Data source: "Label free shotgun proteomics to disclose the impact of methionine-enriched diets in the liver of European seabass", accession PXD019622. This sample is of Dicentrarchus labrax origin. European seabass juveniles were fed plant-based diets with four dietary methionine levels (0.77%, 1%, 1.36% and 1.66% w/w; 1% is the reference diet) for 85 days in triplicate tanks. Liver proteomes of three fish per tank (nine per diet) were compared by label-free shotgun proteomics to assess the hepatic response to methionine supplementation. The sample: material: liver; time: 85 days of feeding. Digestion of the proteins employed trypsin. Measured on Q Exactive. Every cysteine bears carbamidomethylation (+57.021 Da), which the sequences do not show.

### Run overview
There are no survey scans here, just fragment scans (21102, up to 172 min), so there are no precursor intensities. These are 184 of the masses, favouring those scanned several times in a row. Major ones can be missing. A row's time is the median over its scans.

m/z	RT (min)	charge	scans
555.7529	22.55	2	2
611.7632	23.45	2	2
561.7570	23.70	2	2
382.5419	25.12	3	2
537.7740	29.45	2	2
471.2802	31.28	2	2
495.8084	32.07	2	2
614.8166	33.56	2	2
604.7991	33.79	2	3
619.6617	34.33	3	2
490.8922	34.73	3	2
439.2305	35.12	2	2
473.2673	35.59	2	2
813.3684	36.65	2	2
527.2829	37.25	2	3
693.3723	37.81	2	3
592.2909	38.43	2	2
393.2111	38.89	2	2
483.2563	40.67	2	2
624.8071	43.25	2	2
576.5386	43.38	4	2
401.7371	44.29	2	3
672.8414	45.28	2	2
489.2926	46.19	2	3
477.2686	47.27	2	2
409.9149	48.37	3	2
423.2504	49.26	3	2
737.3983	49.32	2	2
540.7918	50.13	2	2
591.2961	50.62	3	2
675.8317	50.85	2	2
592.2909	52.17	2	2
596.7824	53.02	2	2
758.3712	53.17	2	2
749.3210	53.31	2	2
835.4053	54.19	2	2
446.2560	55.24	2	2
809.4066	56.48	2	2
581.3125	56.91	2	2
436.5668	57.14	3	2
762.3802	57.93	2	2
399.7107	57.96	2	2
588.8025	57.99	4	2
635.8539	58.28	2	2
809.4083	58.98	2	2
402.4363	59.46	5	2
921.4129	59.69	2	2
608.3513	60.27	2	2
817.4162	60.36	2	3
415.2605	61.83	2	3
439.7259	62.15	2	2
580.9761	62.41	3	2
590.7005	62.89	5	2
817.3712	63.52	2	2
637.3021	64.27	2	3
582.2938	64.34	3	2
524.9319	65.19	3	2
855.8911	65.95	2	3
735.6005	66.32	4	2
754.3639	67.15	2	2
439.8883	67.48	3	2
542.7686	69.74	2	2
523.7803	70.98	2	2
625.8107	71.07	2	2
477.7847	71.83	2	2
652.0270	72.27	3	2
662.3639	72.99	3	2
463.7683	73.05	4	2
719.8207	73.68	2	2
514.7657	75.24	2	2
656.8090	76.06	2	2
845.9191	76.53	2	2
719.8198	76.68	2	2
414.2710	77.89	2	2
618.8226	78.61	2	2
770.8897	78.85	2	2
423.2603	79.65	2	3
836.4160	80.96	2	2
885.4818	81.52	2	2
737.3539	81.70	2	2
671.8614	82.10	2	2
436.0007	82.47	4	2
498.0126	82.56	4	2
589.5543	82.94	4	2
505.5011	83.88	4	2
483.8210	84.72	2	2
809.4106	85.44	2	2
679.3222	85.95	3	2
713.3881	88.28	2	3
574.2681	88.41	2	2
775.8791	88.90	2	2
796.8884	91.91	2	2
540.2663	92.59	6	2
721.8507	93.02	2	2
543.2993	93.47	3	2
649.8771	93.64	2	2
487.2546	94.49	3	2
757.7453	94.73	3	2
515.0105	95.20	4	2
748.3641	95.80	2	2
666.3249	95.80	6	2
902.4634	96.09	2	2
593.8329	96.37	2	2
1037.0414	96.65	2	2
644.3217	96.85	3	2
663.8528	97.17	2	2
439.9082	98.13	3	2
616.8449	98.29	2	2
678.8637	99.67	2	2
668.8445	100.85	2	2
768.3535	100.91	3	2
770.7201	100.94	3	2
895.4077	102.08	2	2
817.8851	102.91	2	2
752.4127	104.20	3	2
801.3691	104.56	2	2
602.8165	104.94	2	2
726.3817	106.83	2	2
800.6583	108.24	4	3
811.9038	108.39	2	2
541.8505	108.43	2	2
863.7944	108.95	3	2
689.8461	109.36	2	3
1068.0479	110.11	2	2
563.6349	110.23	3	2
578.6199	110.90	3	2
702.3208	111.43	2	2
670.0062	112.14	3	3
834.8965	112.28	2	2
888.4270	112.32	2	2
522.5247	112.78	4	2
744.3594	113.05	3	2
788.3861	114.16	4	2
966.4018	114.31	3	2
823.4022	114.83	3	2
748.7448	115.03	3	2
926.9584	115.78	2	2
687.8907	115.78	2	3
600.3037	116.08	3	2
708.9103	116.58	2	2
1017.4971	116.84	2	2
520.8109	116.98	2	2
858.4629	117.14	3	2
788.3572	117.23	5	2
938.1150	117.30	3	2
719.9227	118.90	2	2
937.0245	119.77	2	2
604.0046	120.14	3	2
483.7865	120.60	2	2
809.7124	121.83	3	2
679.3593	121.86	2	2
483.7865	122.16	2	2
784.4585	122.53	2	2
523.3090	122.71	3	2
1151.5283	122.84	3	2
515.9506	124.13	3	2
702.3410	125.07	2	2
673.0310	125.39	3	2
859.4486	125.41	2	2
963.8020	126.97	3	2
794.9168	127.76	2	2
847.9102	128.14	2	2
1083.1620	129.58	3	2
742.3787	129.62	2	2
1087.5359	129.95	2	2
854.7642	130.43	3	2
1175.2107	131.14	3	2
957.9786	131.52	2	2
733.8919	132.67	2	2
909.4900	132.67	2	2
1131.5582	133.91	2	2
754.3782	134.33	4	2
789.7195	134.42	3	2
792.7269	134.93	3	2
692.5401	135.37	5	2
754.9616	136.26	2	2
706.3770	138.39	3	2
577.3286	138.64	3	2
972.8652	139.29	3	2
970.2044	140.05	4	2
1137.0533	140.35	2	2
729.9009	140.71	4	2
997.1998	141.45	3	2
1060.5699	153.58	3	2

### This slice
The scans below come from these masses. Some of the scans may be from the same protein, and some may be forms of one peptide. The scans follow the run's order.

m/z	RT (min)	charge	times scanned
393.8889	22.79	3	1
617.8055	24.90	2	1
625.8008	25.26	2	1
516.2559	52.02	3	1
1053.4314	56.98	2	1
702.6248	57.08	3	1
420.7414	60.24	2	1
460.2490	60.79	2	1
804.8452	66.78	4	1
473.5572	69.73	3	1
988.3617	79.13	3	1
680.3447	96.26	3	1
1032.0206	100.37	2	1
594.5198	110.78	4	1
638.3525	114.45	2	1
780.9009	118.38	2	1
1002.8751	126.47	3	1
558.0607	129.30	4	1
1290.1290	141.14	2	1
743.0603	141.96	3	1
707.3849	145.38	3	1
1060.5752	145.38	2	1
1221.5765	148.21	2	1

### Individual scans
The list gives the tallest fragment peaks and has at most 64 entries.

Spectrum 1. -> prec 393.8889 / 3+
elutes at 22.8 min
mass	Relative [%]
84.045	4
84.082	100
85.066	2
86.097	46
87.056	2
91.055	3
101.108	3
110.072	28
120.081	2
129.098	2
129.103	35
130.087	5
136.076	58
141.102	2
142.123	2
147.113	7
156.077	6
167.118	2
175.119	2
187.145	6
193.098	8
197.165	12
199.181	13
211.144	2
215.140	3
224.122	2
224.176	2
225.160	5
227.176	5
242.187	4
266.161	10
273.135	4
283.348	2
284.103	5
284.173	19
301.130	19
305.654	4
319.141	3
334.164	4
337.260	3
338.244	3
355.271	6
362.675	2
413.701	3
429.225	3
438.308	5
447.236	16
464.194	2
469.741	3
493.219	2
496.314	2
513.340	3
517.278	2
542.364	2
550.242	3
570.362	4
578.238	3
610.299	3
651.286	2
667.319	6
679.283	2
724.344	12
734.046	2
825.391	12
Ranking:
1. KLLTGGYYHK (0.99)
Source protein: 4-aminobutyrate aminotransferase, mitochondrial (abat, A0A8C4DR52)
Peak annotations: imm. K-NH3 (84.082), imm. Y (136.076), imm. L/I (86.097), y(1)-H2O (129.103), imm. H (110.072), int YH (301.130), y(2) (284.173), y(3) (447.236), int LL-CO (199.181), y(7) (825.391), y(6) (724.344), y(2)-H2O (266.161), y(1) (147.113), b(3) (355.271), y(5) (667.319), int LT-CO (187.145), int LL (227.176), b(2)-NH3 (225.160), y(1)-NH3 (130.087), b(4)-H2O (438.308), b(6) (570.362), y(5)++ (334.164), int YH-CO (273.135), y(4)++ (305.654), b(2) (242.187), y(3)-H2O (429.225), b(3)-H2O (337.260), y(4) (610.299), b(3)-NH3 (338.244), int LT (215.140), b(5) (513.340), a(1) (101.108), y(8)++ (469.741), y(6)++ (362.675), y(3)++ (224.122), b(2)-H2O (224.176), b(9)++ (517.278), b(5)-NH3 (496.314), a(6) (542.364), int YYH (464.194)

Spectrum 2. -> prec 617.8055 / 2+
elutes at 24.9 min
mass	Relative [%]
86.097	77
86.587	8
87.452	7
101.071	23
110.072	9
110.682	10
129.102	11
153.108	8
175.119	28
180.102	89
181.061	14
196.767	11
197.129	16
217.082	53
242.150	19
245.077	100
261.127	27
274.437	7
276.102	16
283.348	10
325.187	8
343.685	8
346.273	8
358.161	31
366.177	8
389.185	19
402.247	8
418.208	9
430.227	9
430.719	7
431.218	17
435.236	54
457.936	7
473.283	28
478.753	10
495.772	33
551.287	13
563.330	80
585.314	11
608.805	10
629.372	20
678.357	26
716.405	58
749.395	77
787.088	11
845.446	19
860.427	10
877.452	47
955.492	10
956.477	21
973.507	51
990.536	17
Ranking:
1. DELQADKPYR (0.99)
Source protein: 4-aminobutyrate aminotransferase, mitochondrial (abat, A0A8C4DR52)
Peak annotations: b(2) (245.077), y(4) (563.330), y(6) (749.395), imm. L/I (86.097), y(3) (435.236), a(2) (217.082), y(8)-NH3 (973.507), y(7) (877.452), y(8)++ (495.772), b(3) (358.161), y(1) (175.119), y(5) (678.357), imm. Q (101.071), int LQ (242.150), y(8) (990.536), y(9)-H2O++ (551.287), y(7)-NH3 (860.427), precursor-H2O++ (608.805), y(3)-NH3 (418.208), y(7)-H2O++ (430.227), y(7)-NH3++ (430.719)

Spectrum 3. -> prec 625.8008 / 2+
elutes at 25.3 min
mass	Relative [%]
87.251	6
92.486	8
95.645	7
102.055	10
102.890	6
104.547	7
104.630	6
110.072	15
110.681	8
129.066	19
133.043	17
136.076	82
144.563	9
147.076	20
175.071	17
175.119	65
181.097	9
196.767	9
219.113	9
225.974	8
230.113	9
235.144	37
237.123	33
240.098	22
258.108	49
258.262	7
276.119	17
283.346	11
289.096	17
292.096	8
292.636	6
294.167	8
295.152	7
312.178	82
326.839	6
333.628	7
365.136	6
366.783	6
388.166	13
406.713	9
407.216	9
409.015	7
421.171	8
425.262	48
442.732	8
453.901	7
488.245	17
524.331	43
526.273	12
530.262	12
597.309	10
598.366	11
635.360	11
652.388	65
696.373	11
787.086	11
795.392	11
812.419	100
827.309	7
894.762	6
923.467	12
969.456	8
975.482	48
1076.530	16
Ranking:
1. SSTYCQVIHR (0.99)
Source protein: Methanethiol oxidase (selenbp1, A0A8C4DN00)
Peak annotations: y(6) (812.419), imm. Y (136.076), y(2) (312.178), y(1) (175.119), y(5) (652.388), b(3)-H2O (258.108), y(3) (425.262), y(7) (975.482), y(4) (524.331), a(2) (147.076), b(3) (276.119), b(2) (175.071), y(7)++ (488.245), imm. C(cam) (133.043), int CQ (289.096), y(8) (1076.530), imm. H (110.072), int CQV (388.166), y(5)-NH3 (635.360), y(6)-NH3 (795.392), y(6)++ (406.713), b(4)-H2O (421.171), y(2)-H2O (294.167), y(2)-NH3 (295.152)

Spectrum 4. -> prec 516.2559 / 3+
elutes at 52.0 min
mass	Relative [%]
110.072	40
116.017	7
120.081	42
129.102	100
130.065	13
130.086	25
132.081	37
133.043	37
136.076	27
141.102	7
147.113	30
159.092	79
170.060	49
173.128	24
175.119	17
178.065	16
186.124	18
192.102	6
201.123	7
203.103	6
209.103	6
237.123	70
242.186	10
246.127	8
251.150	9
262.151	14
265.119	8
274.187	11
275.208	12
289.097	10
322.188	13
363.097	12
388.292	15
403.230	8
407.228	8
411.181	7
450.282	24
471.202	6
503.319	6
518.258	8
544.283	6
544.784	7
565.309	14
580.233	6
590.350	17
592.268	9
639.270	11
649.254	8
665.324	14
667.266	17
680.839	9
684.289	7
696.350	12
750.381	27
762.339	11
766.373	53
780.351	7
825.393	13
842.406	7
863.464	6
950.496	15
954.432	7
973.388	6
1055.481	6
Ranking:
1. WCLHSICSDLKK (0.99)
Source protein: Group XIIB secretory phospholipase A2-like protein (PLA2G12B, A0A172EAM2)
Peak annotations: y(1)-H2O (129.102), imm. W (159.092), imm. H (110.072), imm. C(cam) (133.043), y(1) (147.113), y(6) (750.381), y(1)-NH3 (130.086), y(5) (590.350), y(8) (950.496), y(3) (388.292), int CSD (363.097), y(2) (275.208), y(11)++ (680.839), int CLH (411.181), b(5) (684.289), y(9)++ isotope (544.784), b(9)++ (580.233), y(4) (503.319), y(9)++ (544.283), y(7) (863.464)

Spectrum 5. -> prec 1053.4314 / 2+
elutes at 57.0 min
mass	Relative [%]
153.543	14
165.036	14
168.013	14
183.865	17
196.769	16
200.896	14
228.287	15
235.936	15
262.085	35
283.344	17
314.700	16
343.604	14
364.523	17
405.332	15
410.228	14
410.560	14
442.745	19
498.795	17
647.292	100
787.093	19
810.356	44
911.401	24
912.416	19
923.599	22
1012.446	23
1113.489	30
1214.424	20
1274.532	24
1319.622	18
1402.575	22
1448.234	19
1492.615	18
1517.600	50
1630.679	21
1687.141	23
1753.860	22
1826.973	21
Ranking:
1. TCVDIDECTTTYPCSQR (0.99)
Source protein: Low density lipoprotein receptor-related protein 1Ab (LOC127376798, A0A8C4EJQ8)
Peak annotations: y(5) (647.292), y(12) (1517.600), y(6) (810.356), b(2) (262.085), y(9) (1113.489), y(7) (911.401), y(8) (1012.446), y(11) (1402.575), y(13) (1630.679)

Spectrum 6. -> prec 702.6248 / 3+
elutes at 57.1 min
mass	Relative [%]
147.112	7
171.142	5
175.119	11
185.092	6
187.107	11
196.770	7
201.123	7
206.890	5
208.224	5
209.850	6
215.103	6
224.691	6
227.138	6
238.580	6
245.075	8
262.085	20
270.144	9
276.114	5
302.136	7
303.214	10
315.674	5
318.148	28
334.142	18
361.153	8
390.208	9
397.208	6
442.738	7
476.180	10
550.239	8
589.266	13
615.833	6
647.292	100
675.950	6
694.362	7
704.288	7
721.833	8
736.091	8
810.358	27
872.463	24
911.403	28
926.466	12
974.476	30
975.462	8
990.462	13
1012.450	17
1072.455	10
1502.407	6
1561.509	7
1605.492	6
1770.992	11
Same neutral mass as scan 5, at another charge and at about the same time. The peaks in common include scan 5's b(2), y(5), y(6), y(7) and y(8).
Ranking:
1. TCVDIDECTTTYPCSQR (0.99)
Source protein: Low density lipoprotein receptor-related protein 1Ab (LOC127376798, A0A8C4EJQ8)
Peak annotations: y(5) (647.292), y(7) (911.403), y(6) (810.358), b(2) (262.085), y(8) (1012.450), b(5) (589.266), int VD-CO (187.107), y(1) (175.119), b(4) (476.180), y(3) (390.208), y(4) (550.239), b(3) (361.153), int DE (245.075), b(6) (704.288), int VD (215.103)

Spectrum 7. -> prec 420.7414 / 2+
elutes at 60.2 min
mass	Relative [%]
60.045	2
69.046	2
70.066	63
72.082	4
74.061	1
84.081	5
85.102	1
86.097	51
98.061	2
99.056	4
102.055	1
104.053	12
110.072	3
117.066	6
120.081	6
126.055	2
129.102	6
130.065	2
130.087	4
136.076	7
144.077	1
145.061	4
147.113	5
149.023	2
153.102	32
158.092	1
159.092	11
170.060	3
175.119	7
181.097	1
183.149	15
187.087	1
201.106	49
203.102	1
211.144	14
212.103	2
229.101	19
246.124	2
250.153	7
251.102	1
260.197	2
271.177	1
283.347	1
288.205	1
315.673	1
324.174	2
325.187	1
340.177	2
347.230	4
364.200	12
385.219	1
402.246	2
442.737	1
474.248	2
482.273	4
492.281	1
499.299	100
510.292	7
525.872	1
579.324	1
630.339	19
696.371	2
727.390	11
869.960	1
Ranking:
1. LPMPNLR (0.99)
Source protein: Methanethiol oxidase (selenbp1, A0A8C4DN00)
Peak annotations: y(4) (499.299), imm. P (70.066), imm. L/I (86.097), int PM-CO (201.106), int PM (229.101), y(5) (630.339), a(2) (183.149), b(2) (211.144), imm. M (104.053), y(6)++ (364.200), y(6) (727.390), y(1) (175.119), y(4)++ (250.153), y(4)-NH3 (482.273), int PN (212.103), b(3)-H2O (324.174), y(3) (402.246), y(3)-NH3 (385.219), int PNL (325.187), y(5)++ (315.673), y(2)-NH3 (271.177), y(2) (288.205), y(1)-NH3 (158.092)

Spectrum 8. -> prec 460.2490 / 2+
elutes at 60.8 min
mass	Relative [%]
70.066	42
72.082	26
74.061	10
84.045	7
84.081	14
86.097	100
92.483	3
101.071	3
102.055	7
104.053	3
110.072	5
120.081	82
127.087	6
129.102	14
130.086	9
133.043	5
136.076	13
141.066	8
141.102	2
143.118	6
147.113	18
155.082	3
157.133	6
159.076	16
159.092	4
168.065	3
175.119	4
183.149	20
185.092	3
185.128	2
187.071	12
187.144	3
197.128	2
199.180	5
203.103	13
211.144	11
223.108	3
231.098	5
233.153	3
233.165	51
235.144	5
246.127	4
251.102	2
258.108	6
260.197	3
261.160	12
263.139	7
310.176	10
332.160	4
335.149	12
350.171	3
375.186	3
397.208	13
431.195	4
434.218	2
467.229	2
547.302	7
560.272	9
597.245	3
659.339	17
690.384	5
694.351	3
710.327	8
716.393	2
Ranking: unknown

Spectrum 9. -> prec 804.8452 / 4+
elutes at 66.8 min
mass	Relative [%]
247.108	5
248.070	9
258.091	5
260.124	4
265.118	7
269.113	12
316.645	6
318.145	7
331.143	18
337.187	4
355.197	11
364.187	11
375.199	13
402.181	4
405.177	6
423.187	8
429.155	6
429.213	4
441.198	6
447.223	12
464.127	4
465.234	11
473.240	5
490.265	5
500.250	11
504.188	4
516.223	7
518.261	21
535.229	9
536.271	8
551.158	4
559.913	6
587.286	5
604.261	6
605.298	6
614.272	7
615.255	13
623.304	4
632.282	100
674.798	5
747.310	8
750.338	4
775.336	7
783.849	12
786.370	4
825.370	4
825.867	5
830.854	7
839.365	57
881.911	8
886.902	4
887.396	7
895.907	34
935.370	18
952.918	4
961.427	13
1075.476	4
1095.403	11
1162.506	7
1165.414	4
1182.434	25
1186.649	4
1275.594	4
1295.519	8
Ranking:
1. CGLANPHTSHCLGSGQIMISCMGDPCGNGK (0.99)
Source protein: Methanethiol oxidase (selenbp1, A0A8C4DN00)
Peak annotations: y(6) (632.282), b(16)++ (839.365), b(17)++ (895.907), y(11) (1182.434), y(9) (935.370), b(3) (331.143), y(6)-NH3 (615.255), y(4) (375.199), b(18)++ (961.427), y(10) (1095.403), y(5) (535.229), int SC (248.070), y(7) (747.310), y(12) (1295.519), b(15)++ (775.336), b(5) (516.223), b(16)-NH3++ (830.854), b(17)-NH3++ (887.396), y(6)++ (316.645), b(16)+++ (559.913), int PCGN (429.155), b(12)++ (674.798), int PC (258.091), b(4) (402.181), y(11)-NH3 (1165.414), b(17)-H2O++ (886.902), b(7) (750.338), int CMGD (464.127), b(18)-NH3++ (952.918), b(10) (1075.476)

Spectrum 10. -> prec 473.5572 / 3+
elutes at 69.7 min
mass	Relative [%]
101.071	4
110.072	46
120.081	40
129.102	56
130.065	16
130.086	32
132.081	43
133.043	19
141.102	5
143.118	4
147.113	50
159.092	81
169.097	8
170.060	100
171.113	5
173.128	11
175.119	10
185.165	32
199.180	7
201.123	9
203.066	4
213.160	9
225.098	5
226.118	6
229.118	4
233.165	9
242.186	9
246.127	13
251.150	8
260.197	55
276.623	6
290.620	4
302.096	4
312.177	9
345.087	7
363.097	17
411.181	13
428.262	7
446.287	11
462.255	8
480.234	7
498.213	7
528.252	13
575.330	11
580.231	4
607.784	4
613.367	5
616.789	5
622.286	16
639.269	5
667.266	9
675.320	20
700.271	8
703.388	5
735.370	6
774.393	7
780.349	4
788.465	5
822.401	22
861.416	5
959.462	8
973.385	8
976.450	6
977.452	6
Compared with scan 4, the neutral mass is about 128.10 Da lighter. Recurring here: scan 4's b(9)++ and y(1). Moved by the same mass: that scan's y(3) to 260.197 (y(2) here), y(5) to 462.255 (y(4) here), y(6) to 622.286 (y(5) here), y(7) to 735.370 (y(6) here), y(8) to 822.401 (y(7) here).
Ranking:
1. WCLHSICSDLK (0.99)
Source protein: Group XIIB secretory phospholipase A2-like protein (PLA2G12B, A0A172EAM2)
Peak annotations: imm. W (159.092), y(1)-H2O (129.102), y(2) (260.197), y(1) (147.113), imm. H (110.072), y(1)-NH3 (130.086), y(7) (822.401), imm. C(cam) (133.043), int CSD (363.097), y(5) (622.286), int CLH (411.181), y(2)-H2O (242.186), y(8) (959.462), y(4) (462.255), y(8)++ (480.234), int CLHS (498.213), int CSD-H2O (345.087), y(6) (735.370), y(10)++ (616.789), b(9)++ (580.231), y(10)-H2O++ (607.784)

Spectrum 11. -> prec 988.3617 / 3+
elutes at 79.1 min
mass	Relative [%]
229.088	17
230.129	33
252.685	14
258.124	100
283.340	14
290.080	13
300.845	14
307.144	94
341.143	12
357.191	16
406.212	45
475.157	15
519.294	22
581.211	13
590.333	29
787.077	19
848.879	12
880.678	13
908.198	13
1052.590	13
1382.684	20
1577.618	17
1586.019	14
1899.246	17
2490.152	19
Ranking:
1. AWVCDGDSDCEDNSDEDNCEALVCK (0.90)
Source protein: Low density lipoprotein receptor-related protein 1Ab (LOC127376798, A0A8C4EJQ8)
Peak annotations: b(2) (258.124), y(2) (307.144), y(3) (406.212), a(2) (230.129), y(5) (590.333), y(4) (519.294), b(3) (357.191), int CE (290.080)

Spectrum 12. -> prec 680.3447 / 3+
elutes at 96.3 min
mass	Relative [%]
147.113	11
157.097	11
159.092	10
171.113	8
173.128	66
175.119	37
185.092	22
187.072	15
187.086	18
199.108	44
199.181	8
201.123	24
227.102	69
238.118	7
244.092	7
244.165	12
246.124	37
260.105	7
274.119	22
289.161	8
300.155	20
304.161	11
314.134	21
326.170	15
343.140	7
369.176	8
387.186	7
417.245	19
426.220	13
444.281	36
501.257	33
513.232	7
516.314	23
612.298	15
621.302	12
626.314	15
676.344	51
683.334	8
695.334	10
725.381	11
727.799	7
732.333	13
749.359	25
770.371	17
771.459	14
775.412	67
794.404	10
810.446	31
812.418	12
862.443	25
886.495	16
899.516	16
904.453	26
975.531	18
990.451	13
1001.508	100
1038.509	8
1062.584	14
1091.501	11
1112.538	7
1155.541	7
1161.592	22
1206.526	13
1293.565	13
Ranking:
1. GPTEQLVSPEPEVCVLER (0.99)
Source protein: Protein phosphatase 1B (ppm1bb, A0A8C4IED2)
Peak annotations: y(8) (1001.508), y(6) (775.412), y(5) (676.344), y(1) (175.119), y(8)++ (501.257), y(7) (904.453), y(4) (516.314), int SPE (314.134), y(3) (417.245), b(6) (626.314), int PEV (326.170), b(8) (812.418), b(7) (725.381), y(2) (304.161), b(8)-H2O (794.404), b(10) (1038.509), y(9)-H2O (1112.538), b(5) (513.232), b(3)-H2O (238.118)
Further peaks fit a co-eluting peptide: SWSLLCSDTGYSAWHNR [z=3] - b(2) (274.119), y(2) (289.161), y(3) (426.220), y(4) (612.298), y(5) (683.334), y(6) (770.371), y(8) (990.451), y(9) (1091.501), y(10) (1206.526), y(11) (1293.565)

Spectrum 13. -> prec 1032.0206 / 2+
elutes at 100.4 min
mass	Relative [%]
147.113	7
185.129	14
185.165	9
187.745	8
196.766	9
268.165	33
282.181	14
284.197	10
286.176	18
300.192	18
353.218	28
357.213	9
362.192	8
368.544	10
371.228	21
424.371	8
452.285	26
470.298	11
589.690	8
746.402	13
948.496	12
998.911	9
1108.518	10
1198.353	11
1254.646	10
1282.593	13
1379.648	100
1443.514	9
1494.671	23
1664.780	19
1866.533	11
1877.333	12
Ranking:
1. VSVLAVDPSSCTTGGSLLGDK (0.99)
Source protein: Metabolism of cobalamin associated A (mmaa, A0A8P4GI71)
Peak annotations: y(14) (1379.648), b(3)-H2O (268.165), b(5)-H2O (452.285), y(15) (1494.671), int SVLA (371.228), y(17) (1664.780), int SVL (300.192), b(3) (286.176), int LA (185.129), int SVL-H2O (282.181), y(8) (746.402), y(13) (1282.593), y(10) (948.496), b(5) (470.298), y(11) (1108.518), int VLA (284.197), y(1) (147.113)

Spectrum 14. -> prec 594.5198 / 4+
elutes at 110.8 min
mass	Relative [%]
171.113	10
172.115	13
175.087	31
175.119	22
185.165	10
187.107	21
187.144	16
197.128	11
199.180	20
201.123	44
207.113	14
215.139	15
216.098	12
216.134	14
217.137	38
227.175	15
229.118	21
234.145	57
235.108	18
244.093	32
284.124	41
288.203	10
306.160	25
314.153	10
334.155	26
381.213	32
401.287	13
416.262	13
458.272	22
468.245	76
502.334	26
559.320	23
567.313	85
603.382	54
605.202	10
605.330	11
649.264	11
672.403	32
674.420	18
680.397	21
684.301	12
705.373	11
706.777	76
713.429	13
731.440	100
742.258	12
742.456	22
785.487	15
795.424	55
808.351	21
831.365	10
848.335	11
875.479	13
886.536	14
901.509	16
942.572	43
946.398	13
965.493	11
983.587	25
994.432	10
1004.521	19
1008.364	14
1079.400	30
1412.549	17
Ranking:
1. FWAHEHWGMDDPADIVSFSK (0.99)
Source protein: 4-aminobutyrate aminotransferase, mitochondrial (abat, A0A8C4DR52)
Peak annotations: y(5) (567.313), y(4) (468.245), b(11)++ (706.777), y(2) (234.145), y(7) (795.424), int DPA (284.124), y(3) (381.213), b(2) (334.155), a(2) (306.160), b(6) (808.351), y(6) (680.397), b(11) (1412.549), y(2)-H2O (216.134), b(10)++ (649.264), b(14)++ (848.335), b(7) (994.432)

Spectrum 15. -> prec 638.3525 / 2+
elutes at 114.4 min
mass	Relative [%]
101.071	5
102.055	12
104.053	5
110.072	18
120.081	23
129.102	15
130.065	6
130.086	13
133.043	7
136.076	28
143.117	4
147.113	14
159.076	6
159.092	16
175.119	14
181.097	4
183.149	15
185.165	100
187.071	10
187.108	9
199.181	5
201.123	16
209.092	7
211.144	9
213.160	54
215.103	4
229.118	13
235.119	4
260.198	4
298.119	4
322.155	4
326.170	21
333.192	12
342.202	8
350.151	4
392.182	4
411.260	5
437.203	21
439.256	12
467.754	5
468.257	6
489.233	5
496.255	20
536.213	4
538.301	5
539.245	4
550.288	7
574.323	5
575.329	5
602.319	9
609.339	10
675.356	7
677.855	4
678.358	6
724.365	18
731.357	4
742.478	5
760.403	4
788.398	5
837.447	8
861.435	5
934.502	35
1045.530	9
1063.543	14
Ranking:
1. IVEPIDLYWK (0.99)
Source protein: Methanethiol oxidase (selenbp1, A0A8C4DN00)
Peak annotations: a(2) (185.165), b(2) (213.160), y(7) (934.502), imm. Y (136.076), int VEP (326.170), y(3) (496.255), y(5) (724.365), int VE-CO (201.123), imm. W (159.092), y(1)-H2O (129.102), int PI-CO (183.149), y(1) (147.113), y(8) (1063.543), int VE (229.118), y(1)-NH3 (130.086), imm. E (102.055), y(2) (333.192), b(4) (439.256), y(4) (609.339), int PI (211.144), y(8)-H2O (1045.530), int PIDLY (602.319), y(6) (837.447), b(3) (342.202), y(7)++ isotope (468.257), int PIDLYW (788.398), y(7)++ (467.754), a(4) (411.260), int DLY (392.182), int YW-CO (322.155), int YW (350.151)

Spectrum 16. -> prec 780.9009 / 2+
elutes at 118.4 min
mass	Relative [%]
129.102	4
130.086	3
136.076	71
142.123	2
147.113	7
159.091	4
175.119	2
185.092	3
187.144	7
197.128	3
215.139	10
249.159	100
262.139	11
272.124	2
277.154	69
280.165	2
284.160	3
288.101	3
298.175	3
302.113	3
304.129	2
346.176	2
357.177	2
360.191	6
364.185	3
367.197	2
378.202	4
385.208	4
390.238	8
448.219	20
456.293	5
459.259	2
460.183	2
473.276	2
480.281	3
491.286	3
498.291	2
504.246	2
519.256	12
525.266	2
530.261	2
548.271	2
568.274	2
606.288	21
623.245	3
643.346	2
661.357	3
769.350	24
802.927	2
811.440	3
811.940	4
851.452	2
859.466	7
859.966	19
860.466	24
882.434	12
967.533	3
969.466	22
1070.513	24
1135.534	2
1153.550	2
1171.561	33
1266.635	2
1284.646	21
Ranking:
1. LYLTTSLYSAWDK (0.99)
Source protein: Methanethiol oxidase (selenbp1, A0A8C4DN00)
Peak annotations: a(2) (249.159), imm. Y (136.076), b(2) (277.154), y(10) (1171.561), y(9) (1070.513), y(6) (769.350), y(8) (969.466), y(11) (1284.646), y(5) (606.288), y(3) (448.219), y(4) (519.256), y(7) (882.434), y(2) (262.139), int LT (215.139), b(3) (390.238), y(1) (147.113), int LT-CO (187.144), int YLT-H2O (360.191), imm. W (159.091), y(1)-H2O (129.102), int YLT (378.202), int LT-H2O (197.128), y(1)-NH3 (130.086), int WD (302.113), int SLY (364.185), b(6)-H2O (661.357), b(4) (491.286), y(11)-H2O (1266.635), y(10)-H2O (1153.550), b(4)-H2O (473.276), int SAWD (460.183), int SLY-H2O (346.176)

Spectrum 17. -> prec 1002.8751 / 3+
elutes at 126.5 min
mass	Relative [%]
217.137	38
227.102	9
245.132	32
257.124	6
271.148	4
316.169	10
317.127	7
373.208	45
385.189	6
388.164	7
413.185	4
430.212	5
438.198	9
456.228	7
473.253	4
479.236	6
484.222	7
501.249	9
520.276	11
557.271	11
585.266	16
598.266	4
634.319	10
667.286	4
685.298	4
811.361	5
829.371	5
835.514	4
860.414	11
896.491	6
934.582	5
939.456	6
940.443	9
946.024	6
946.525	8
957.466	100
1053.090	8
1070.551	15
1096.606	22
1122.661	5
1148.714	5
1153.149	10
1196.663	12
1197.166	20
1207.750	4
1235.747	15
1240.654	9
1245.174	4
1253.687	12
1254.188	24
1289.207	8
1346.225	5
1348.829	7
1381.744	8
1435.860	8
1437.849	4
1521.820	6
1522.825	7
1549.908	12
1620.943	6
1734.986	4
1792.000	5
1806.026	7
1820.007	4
Ranking:
1. LMANANSLSTLVNRPALGILPPENFPEK (0.99)
Source protein: 4-aminobutyrate aminotransferase, mitochondrial (abat, A0A8C4DR52)
Peak annotations: y(8) (957.466), y(3) (373.208), a(2) (217.137), b(2) (245.132), y(23)++ isotope (1254.188), y(20)++ (1096.606), y(22)++ isotope (1197.166), int PPENF (585.266), y(9) (1070.551), y(23)++ (1253.687), y(22)++ (1196.663), y(7) (860.414), y(4) (520.276), y(5) (634.319), y(21)++ (1153.149), b(3) (316.169), b(5) (501.249), y(8)-NH3 (940.443), int PPEN (438.198), y(11) (1240.654), int PE (227.102), y(26)++ (1381.744), y(17)++ isotope (946.525), y(19)++ (1053.090), y(24)++ (1289.207), int MAN (317.127), y(14) isotope (1522.825), b(5)-NH3 (484.222), int MANA (388.164), int ANA (257.124), y(8)-H2O (939.456), y(16)++ (896.491), y(17)++ (946.024), y(8)++ (479.236), y(14) (1521.820), y(25)++ (1346.225), b(4) (430.212), y(23)-NH3++ (1245.174), b(4)-NH3 (413.185), b(6)-NH3 (598.266), a(5) (473.253), b(7)-NH3 (685.298)

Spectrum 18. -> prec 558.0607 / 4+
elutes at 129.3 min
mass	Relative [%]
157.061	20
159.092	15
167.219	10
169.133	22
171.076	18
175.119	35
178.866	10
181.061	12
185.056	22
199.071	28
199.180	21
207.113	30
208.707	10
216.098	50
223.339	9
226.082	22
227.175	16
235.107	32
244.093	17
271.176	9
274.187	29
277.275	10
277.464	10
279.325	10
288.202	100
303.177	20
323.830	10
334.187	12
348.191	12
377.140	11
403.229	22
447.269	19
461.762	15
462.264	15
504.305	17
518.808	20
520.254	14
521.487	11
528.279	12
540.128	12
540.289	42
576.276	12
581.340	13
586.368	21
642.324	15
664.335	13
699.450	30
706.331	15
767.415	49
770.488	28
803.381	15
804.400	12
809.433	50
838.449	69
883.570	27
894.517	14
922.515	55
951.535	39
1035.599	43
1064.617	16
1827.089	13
Ranking:
1. NEPVDRLPMLLIANLHDIR (0.99)
Source protein: Low density lipoprotein receptor-related protein 1Ab (LOC127376798, A0A8C4EJQ8)
Peak annotations: y(2) (288.202), y(7) (838.449), a(2) (216.098), y(6) (767.415), y(4) (540.289), y(8) (951.535), y(1) (175.119), b(2)-H2O (226.082), y(3) (403.229), b(2) (244.093), y(9) (1064.617), int PVDRL (581.340), y(2)-NH3 (271.176)

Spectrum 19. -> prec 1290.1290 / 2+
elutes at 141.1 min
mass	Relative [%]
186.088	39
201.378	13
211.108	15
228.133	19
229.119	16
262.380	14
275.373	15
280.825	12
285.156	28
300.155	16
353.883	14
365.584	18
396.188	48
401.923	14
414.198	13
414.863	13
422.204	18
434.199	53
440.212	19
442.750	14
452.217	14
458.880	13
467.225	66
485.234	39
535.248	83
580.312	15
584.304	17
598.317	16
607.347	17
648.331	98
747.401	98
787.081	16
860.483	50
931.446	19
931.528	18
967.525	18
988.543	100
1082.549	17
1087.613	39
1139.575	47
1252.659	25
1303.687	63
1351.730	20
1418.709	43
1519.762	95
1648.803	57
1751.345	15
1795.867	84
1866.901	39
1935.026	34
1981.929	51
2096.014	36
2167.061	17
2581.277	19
Ranking:
1. EVGQALDAFETDSEVGAIVITGSDR (0.99)
Source protein: Enoyl-CoA hydratase, mitochondrial (echs1, A0A8C4DBT5)
Peak annotations: y(10) (988.543), y(7) (747.401), y(6) (648.331), y(15) (1519.762), y(17) (1795.867), y(5) (535.248), b(5)-H2O (467.225), y(13) (1303.687), y(16) (1648.803), y(4) (434.199), y(19) (1981.929), y(8) (860.483), b(4)-H2O (396.188), y(14) (1418.709), y(11) (1087.613), b(5) (485.234), y(18) (1866.901), int GQ (186.088), int VGQ (285.156), int VGA (228.133), b(9) (931.446), y(9) (931.528), b(2) (229.119), int ALD (300.155), b(6) (598.317), b(2)-H2O (211.108), b(6)-H2O (580.312), b(4) (414.198)

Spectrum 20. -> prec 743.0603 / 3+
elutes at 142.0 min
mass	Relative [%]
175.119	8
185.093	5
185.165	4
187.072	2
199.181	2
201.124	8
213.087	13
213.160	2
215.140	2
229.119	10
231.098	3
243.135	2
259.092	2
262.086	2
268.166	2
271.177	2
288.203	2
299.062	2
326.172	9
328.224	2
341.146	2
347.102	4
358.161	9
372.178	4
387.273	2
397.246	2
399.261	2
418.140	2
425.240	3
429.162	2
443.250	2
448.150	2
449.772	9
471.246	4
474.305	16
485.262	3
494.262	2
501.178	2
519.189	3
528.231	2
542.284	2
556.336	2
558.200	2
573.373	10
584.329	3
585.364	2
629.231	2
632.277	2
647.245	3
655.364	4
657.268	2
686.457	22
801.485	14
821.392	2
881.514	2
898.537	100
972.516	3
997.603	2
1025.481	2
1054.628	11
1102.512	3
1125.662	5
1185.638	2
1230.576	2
Ranking:
1. VEELLATCGEAGVPDLVSVLR (0.99)
Source protein: Protein phosphatase 1B (ppm1bb, A0A8C4IED2)
Peak annotations: y(8) (898.537), y(6) (686.457), y(4) (474.305), y(7) (801.485), int PD (213.087), y(10) (1054.628), b(2) (229.119), y(5) (573.373), int PDL (326.172), y(8)++ (449.772), b(3) (358.161), a(2) (201.124), y(1) (175.119), y(11) (1125.662), int PD-CO (185.093), b(4) (471.246), b(6) (655.364), int LV-CO (185.165), int EEL (372.178), int CGE (347.102), int VPDL (425.240), b(5) (584.329), int EELL (485.262), int EE-CO (231.098), b(10) (1102.512), int TC (262.086), int CGEA (418.140), y(8)-NH3 (881.514), int EL-CO (215.140), int TCGE (448.150), int GE (187.072), int EL (243.135), int EE (259.092), y(9) (997.603), y(2)-NH3 (271.177), y(2) (288.203), y(3) (387.273), b(12) (1230.576), a(5) (556.336), int LLAT (399.261), int LV (213.160), a(4) (443.250)

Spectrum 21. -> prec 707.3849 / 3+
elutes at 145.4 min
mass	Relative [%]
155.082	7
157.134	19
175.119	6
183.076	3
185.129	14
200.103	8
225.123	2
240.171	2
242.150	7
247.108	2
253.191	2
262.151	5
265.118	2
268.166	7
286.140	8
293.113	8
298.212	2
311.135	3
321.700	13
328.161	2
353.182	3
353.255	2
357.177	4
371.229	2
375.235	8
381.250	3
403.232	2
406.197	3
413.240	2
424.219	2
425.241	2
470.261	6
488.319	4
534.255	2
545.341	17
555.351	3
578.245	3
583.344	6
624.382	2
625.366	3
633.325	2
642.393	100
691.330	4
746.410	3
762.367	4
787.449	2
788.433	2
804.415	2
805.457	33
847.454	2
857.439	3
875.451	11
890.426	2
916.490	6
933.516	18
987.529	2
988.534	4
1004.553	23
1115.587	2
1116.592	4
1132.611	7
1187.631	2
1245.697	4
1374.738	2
Ranking:
1. ALLN(+0.98)GLYELQAQYPGILSR (0.99)
Source protein: 4-aminobutyrate aminotransferase, mitochondrial (abat, A0A8C4DR52)
Peak annotations: y(6) (642.393), y(7) (805.457), y(9) (1004.553), a(2) (157.134), y(8) (933.516), y(5) (545.341), b(2) (185.129), y(6)++ (321.700), b(8) (875.451), int LN(+0.98)G (286.140), int YE (293.113), int QA (200.103), y(3) (375.235), y(10) (1132.611), int LQ (242.150), int PG (155.082), int PGI (268.166), b(5) (470.261), y(8)-NH3 (916.490), y(1) (175.119), b(6) (583.344), y(2) (262.151), b(9) (988.534), b(10) (1116.592), y(4) (488.319), y(11) (1245.697), y(6)-NH3 (625.366), a(6) (555.351), int LYE (406.197), b(7) (746.410), int PGIL (381.250), b(8)-H2O (857.439), b(4) (413.240), y(10)-NH3 (1115.587), int YE-CO (265.118), y(7)++ (403.232), b(3) (298.212), y(9)-NH3 (987.529), y(6)-H2O (624.382), int YELQ (534.255), int QAQ (328.161), int GILS (371.229), y(12) (1374.738), y(7)-NH3 (788.433), y(7)-H2O (787.449), a(8) (847.454), b(11) (1187.631)

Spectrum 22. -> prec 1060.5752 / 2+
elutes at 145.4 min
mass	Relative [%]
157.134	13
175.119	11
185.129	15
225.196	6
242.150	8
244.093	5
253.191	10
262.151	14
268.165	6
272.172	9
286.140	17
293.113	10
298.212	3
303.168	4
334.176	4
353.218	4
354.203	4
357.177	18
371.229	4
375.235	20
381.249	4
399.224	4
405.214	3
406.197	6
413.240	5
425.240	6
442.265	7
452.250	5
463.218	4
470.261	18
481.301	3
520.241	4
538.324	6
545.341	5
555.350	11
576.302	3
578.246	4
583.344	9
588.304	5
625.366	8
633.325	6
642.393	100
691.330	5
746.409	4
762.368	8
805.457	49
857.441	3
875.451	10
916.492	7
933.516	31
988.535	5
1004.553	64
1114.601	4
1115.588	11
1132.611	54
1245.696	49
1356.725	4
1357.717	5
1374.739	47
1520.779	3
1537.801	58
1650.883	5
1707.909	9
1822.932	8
Same neutral mass as scan 21, at another charge and at about the same time. Recurring here: scan 21's y(5), y(6), y(7), y(8), y(9), y(10), y(11) and y(12).
Ranking:
1. ALLN(+0.98)GLYELQAQYPGILSR (0.99)
Source protein: 4-aminobutyrate aminotransferase, mitochondrial (abat, A0A8C4DR52)
Peak annotations: y(6) (642.393), y(9) (1004.553), y(13) (1537.801), y(10) (1132.611), y(7) (805.457), y(11) (1245.696), y(12) (1374.739), y(8) (933.516), y(3) (375.235), b(5) (470.261), int LN(+0.98)G (286.140), b(2) (185.129), y(2) (262.151), a(2) (157.134), a(6) (555.350), y(10)-NH3 (1115.588), y(1) (175.119), b(8) (875.451), int YE (293.113), b(6) (583.344), y(15) (1707.909), int LQ (242.150), y(6)-NH3 (625.366), y(16) (1822.932), y(8)-NH3 (916.492), a(5) (442.265), int LYE (406.197), int PGI (268.165), y(14) (1650.883), y(5) (545.341), b(4) (413.240), b(5)-H2O (452.250), y(12)-NH3 (1357.717), b(9) (988.535), b(7) (746.409), y(10)-H2O (1114.601), int GLY (334.176), int LLN(+0.98)G (399.224), y(12)-H2O (1356.725), int GILS (371.229), int GLYE (463.218), int PGIL (381.249), y(13)-NH3 (1520.779), b(8)-H2O (857.441), b(3) (298.212)

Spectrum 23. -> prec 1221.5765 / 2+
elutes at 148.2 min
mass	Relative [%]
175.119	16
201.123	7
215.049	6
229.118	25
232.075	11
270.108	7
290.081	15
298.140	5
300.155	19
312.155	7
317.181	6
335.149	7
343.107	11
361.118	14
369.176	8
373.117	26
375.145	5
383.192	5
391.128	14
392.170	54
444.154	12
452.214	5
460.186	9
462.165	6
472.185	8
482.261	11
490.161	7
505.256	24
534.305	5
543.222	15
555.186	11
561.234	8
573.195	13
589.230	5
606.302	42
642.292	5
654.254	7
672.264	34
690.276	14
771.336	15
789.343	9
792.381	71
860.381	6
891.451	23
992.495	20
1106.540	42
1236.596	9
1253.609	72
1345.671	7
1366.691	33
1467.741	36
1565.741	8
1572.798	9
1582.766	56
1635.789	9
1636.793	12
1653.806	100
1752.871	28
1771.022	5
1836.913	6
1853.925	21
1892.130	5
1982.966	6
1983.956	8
Ranking:
1. VEACETVADTLFNTVWTLGCR (0.99)
Source protein: Group XIIB secretory phospholipase A2-like protein (PLA2G12B, A0A172EAM2)
Peak annotations: y(14) (1653.806), y(10) (1253.609), y(6) (792.381), y(13) (1582.766), y(3) (392.170), y(9) (1106.540), y(5) (606.302), y(12) (1467.741), b(6)-H2O (672.264), y(11) (1366.691), y(15) (1752.871), int CET-H2O (373.117), b(2) (229.118), y(4) (505.256), y(7) (891.451), y(16) (1853.925), y(8) (992.495), b(3) (300.155), y(1) (175.119), b(7)-H2O (771.336), int CE (290.081), b(6) (690.276), int EAC (361.118), int CET (391.128), y(14)-H2O isotope (1636.793), int EAC-H2O (343.107), int AC (232.075), y(14)-H2O (1635.789), b(4) (460.186), b(7) (789.343), y(13)-NH3 (1565.741), a(5) (561.234), y(17) isotope (1983.956), y(2) (335.149), a(2) (201.123), int EACE (490.161), y(17) (1982.966), b(8) (860.381), int ACET (462.165), y(3)-NH3 (375.145), b(5) (589.230)

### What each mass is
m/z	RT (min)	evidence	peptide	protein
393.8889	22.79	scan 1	KLLTGGYYHK	abat
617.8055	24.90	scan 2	DELQADKPYR	abat
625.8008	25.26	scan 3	SSTYCQVIHR	selenbp1
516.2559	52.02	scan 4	WCLHSICSDLKK	PLA2G12B
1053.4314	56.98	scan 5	TCVDIDECTTTYPCSQR	Low density lipoprotein receptor-related protein 1Ab (A0A8C4EJQ8)
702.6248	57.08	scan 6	TCVDIDECTTTYPCSQR	Low density lipoprotein receptor-related protein 1Ab (A0A8C4EJQ8)
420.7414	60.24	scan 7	LPMPNLR	selenbp1
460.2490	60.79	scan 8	unassigned	-
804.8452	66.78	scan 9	CGLANPHTSHCLGSGQIMISCMGDPCGNGK	selenbp1
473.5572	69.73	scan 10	WCLHSICSDLK	PLA2G12B
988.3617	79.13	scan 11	AWVCDGDSDCEDNSDEDNCEALVCK	Low density lipoprotein receptor-related protein 1Ab (A0A8C4EJQ8)
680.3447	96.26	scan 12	GPTEQLVSPEPEVCVLER	ppm1bb
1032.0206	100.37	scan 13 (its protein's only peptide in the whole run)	VSVLAVDPSSCTTGGSLLGDK	mmaa (rests on one peptide)
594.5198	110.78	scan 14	FWAHEHWGMDDPADIVSFSK	abat
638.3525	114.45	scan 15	IVEPIDLYWK	selenbp1
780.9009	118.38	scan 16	LYLTTSLYSAWDK	selenbp1
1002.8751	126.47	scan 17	LMANANSLSTLVNRPALGILPPENFPEK	abat
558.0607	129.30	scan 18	NEPVDRLPMLLIANLHDIR	Low density lipoprotein receptor-related protein 1Ab (A0A8C4EJQ8)
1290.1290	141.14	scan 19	EVGQALDAFETDSEVGAIVITGSDR	echs1
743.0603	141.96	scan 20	VEELLATCGEAGVPDLVSVLR	ppm1bb
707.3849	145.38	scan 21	ALLN(+0.98)GLYELQAQYPGILSR	abat
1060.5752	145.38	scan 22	ALLN(+0.98)GLYELQAQYPGILSR	abat
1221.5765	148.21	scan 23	VEACETVADTLFNTVWTLGCR	PLA2G12B

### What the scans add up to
- Scans 1, 2, 14, 17, 21 and 22: 5 peptides of 4-aminobutyrate aminotransferase, mitochondrial (abat, A0A8C4DR52). These scans cover residues 115-142, 338-377 and 414-432 of its 500 residues.
- Scans 3, 7, 9, 15 and 16: 5 peptides of Methanethiol oxidase (selenbp1, A0A8C4DN00). These scans cover residues 68-84, 136-175 and 415-427 of its 488 residues.
- Scans 4, 10 and 23: 3 peptides of Group XIIB secretory phospholipase A2-like protein (PLA2G12B, A0A172EAM2). These scans cover residues 153-164 and 172-192 of its 212 residues.
- Scans 5, 6, 11 and 18: 3 peptides of Low density lipoprotein receptor-related protein 1Ab (LOC127376798, A0A8C4EJQ8). These scans cover residues 200-218, 1124-1148 and 2978-2994 of its 4566 residues.
- Scans 12 and 20: 2 peptides of Protein phosphatase 1B (ppm1bb, A0A8C4IED2). These scans cover residues 208-225 and 315-335 of its 484 residues.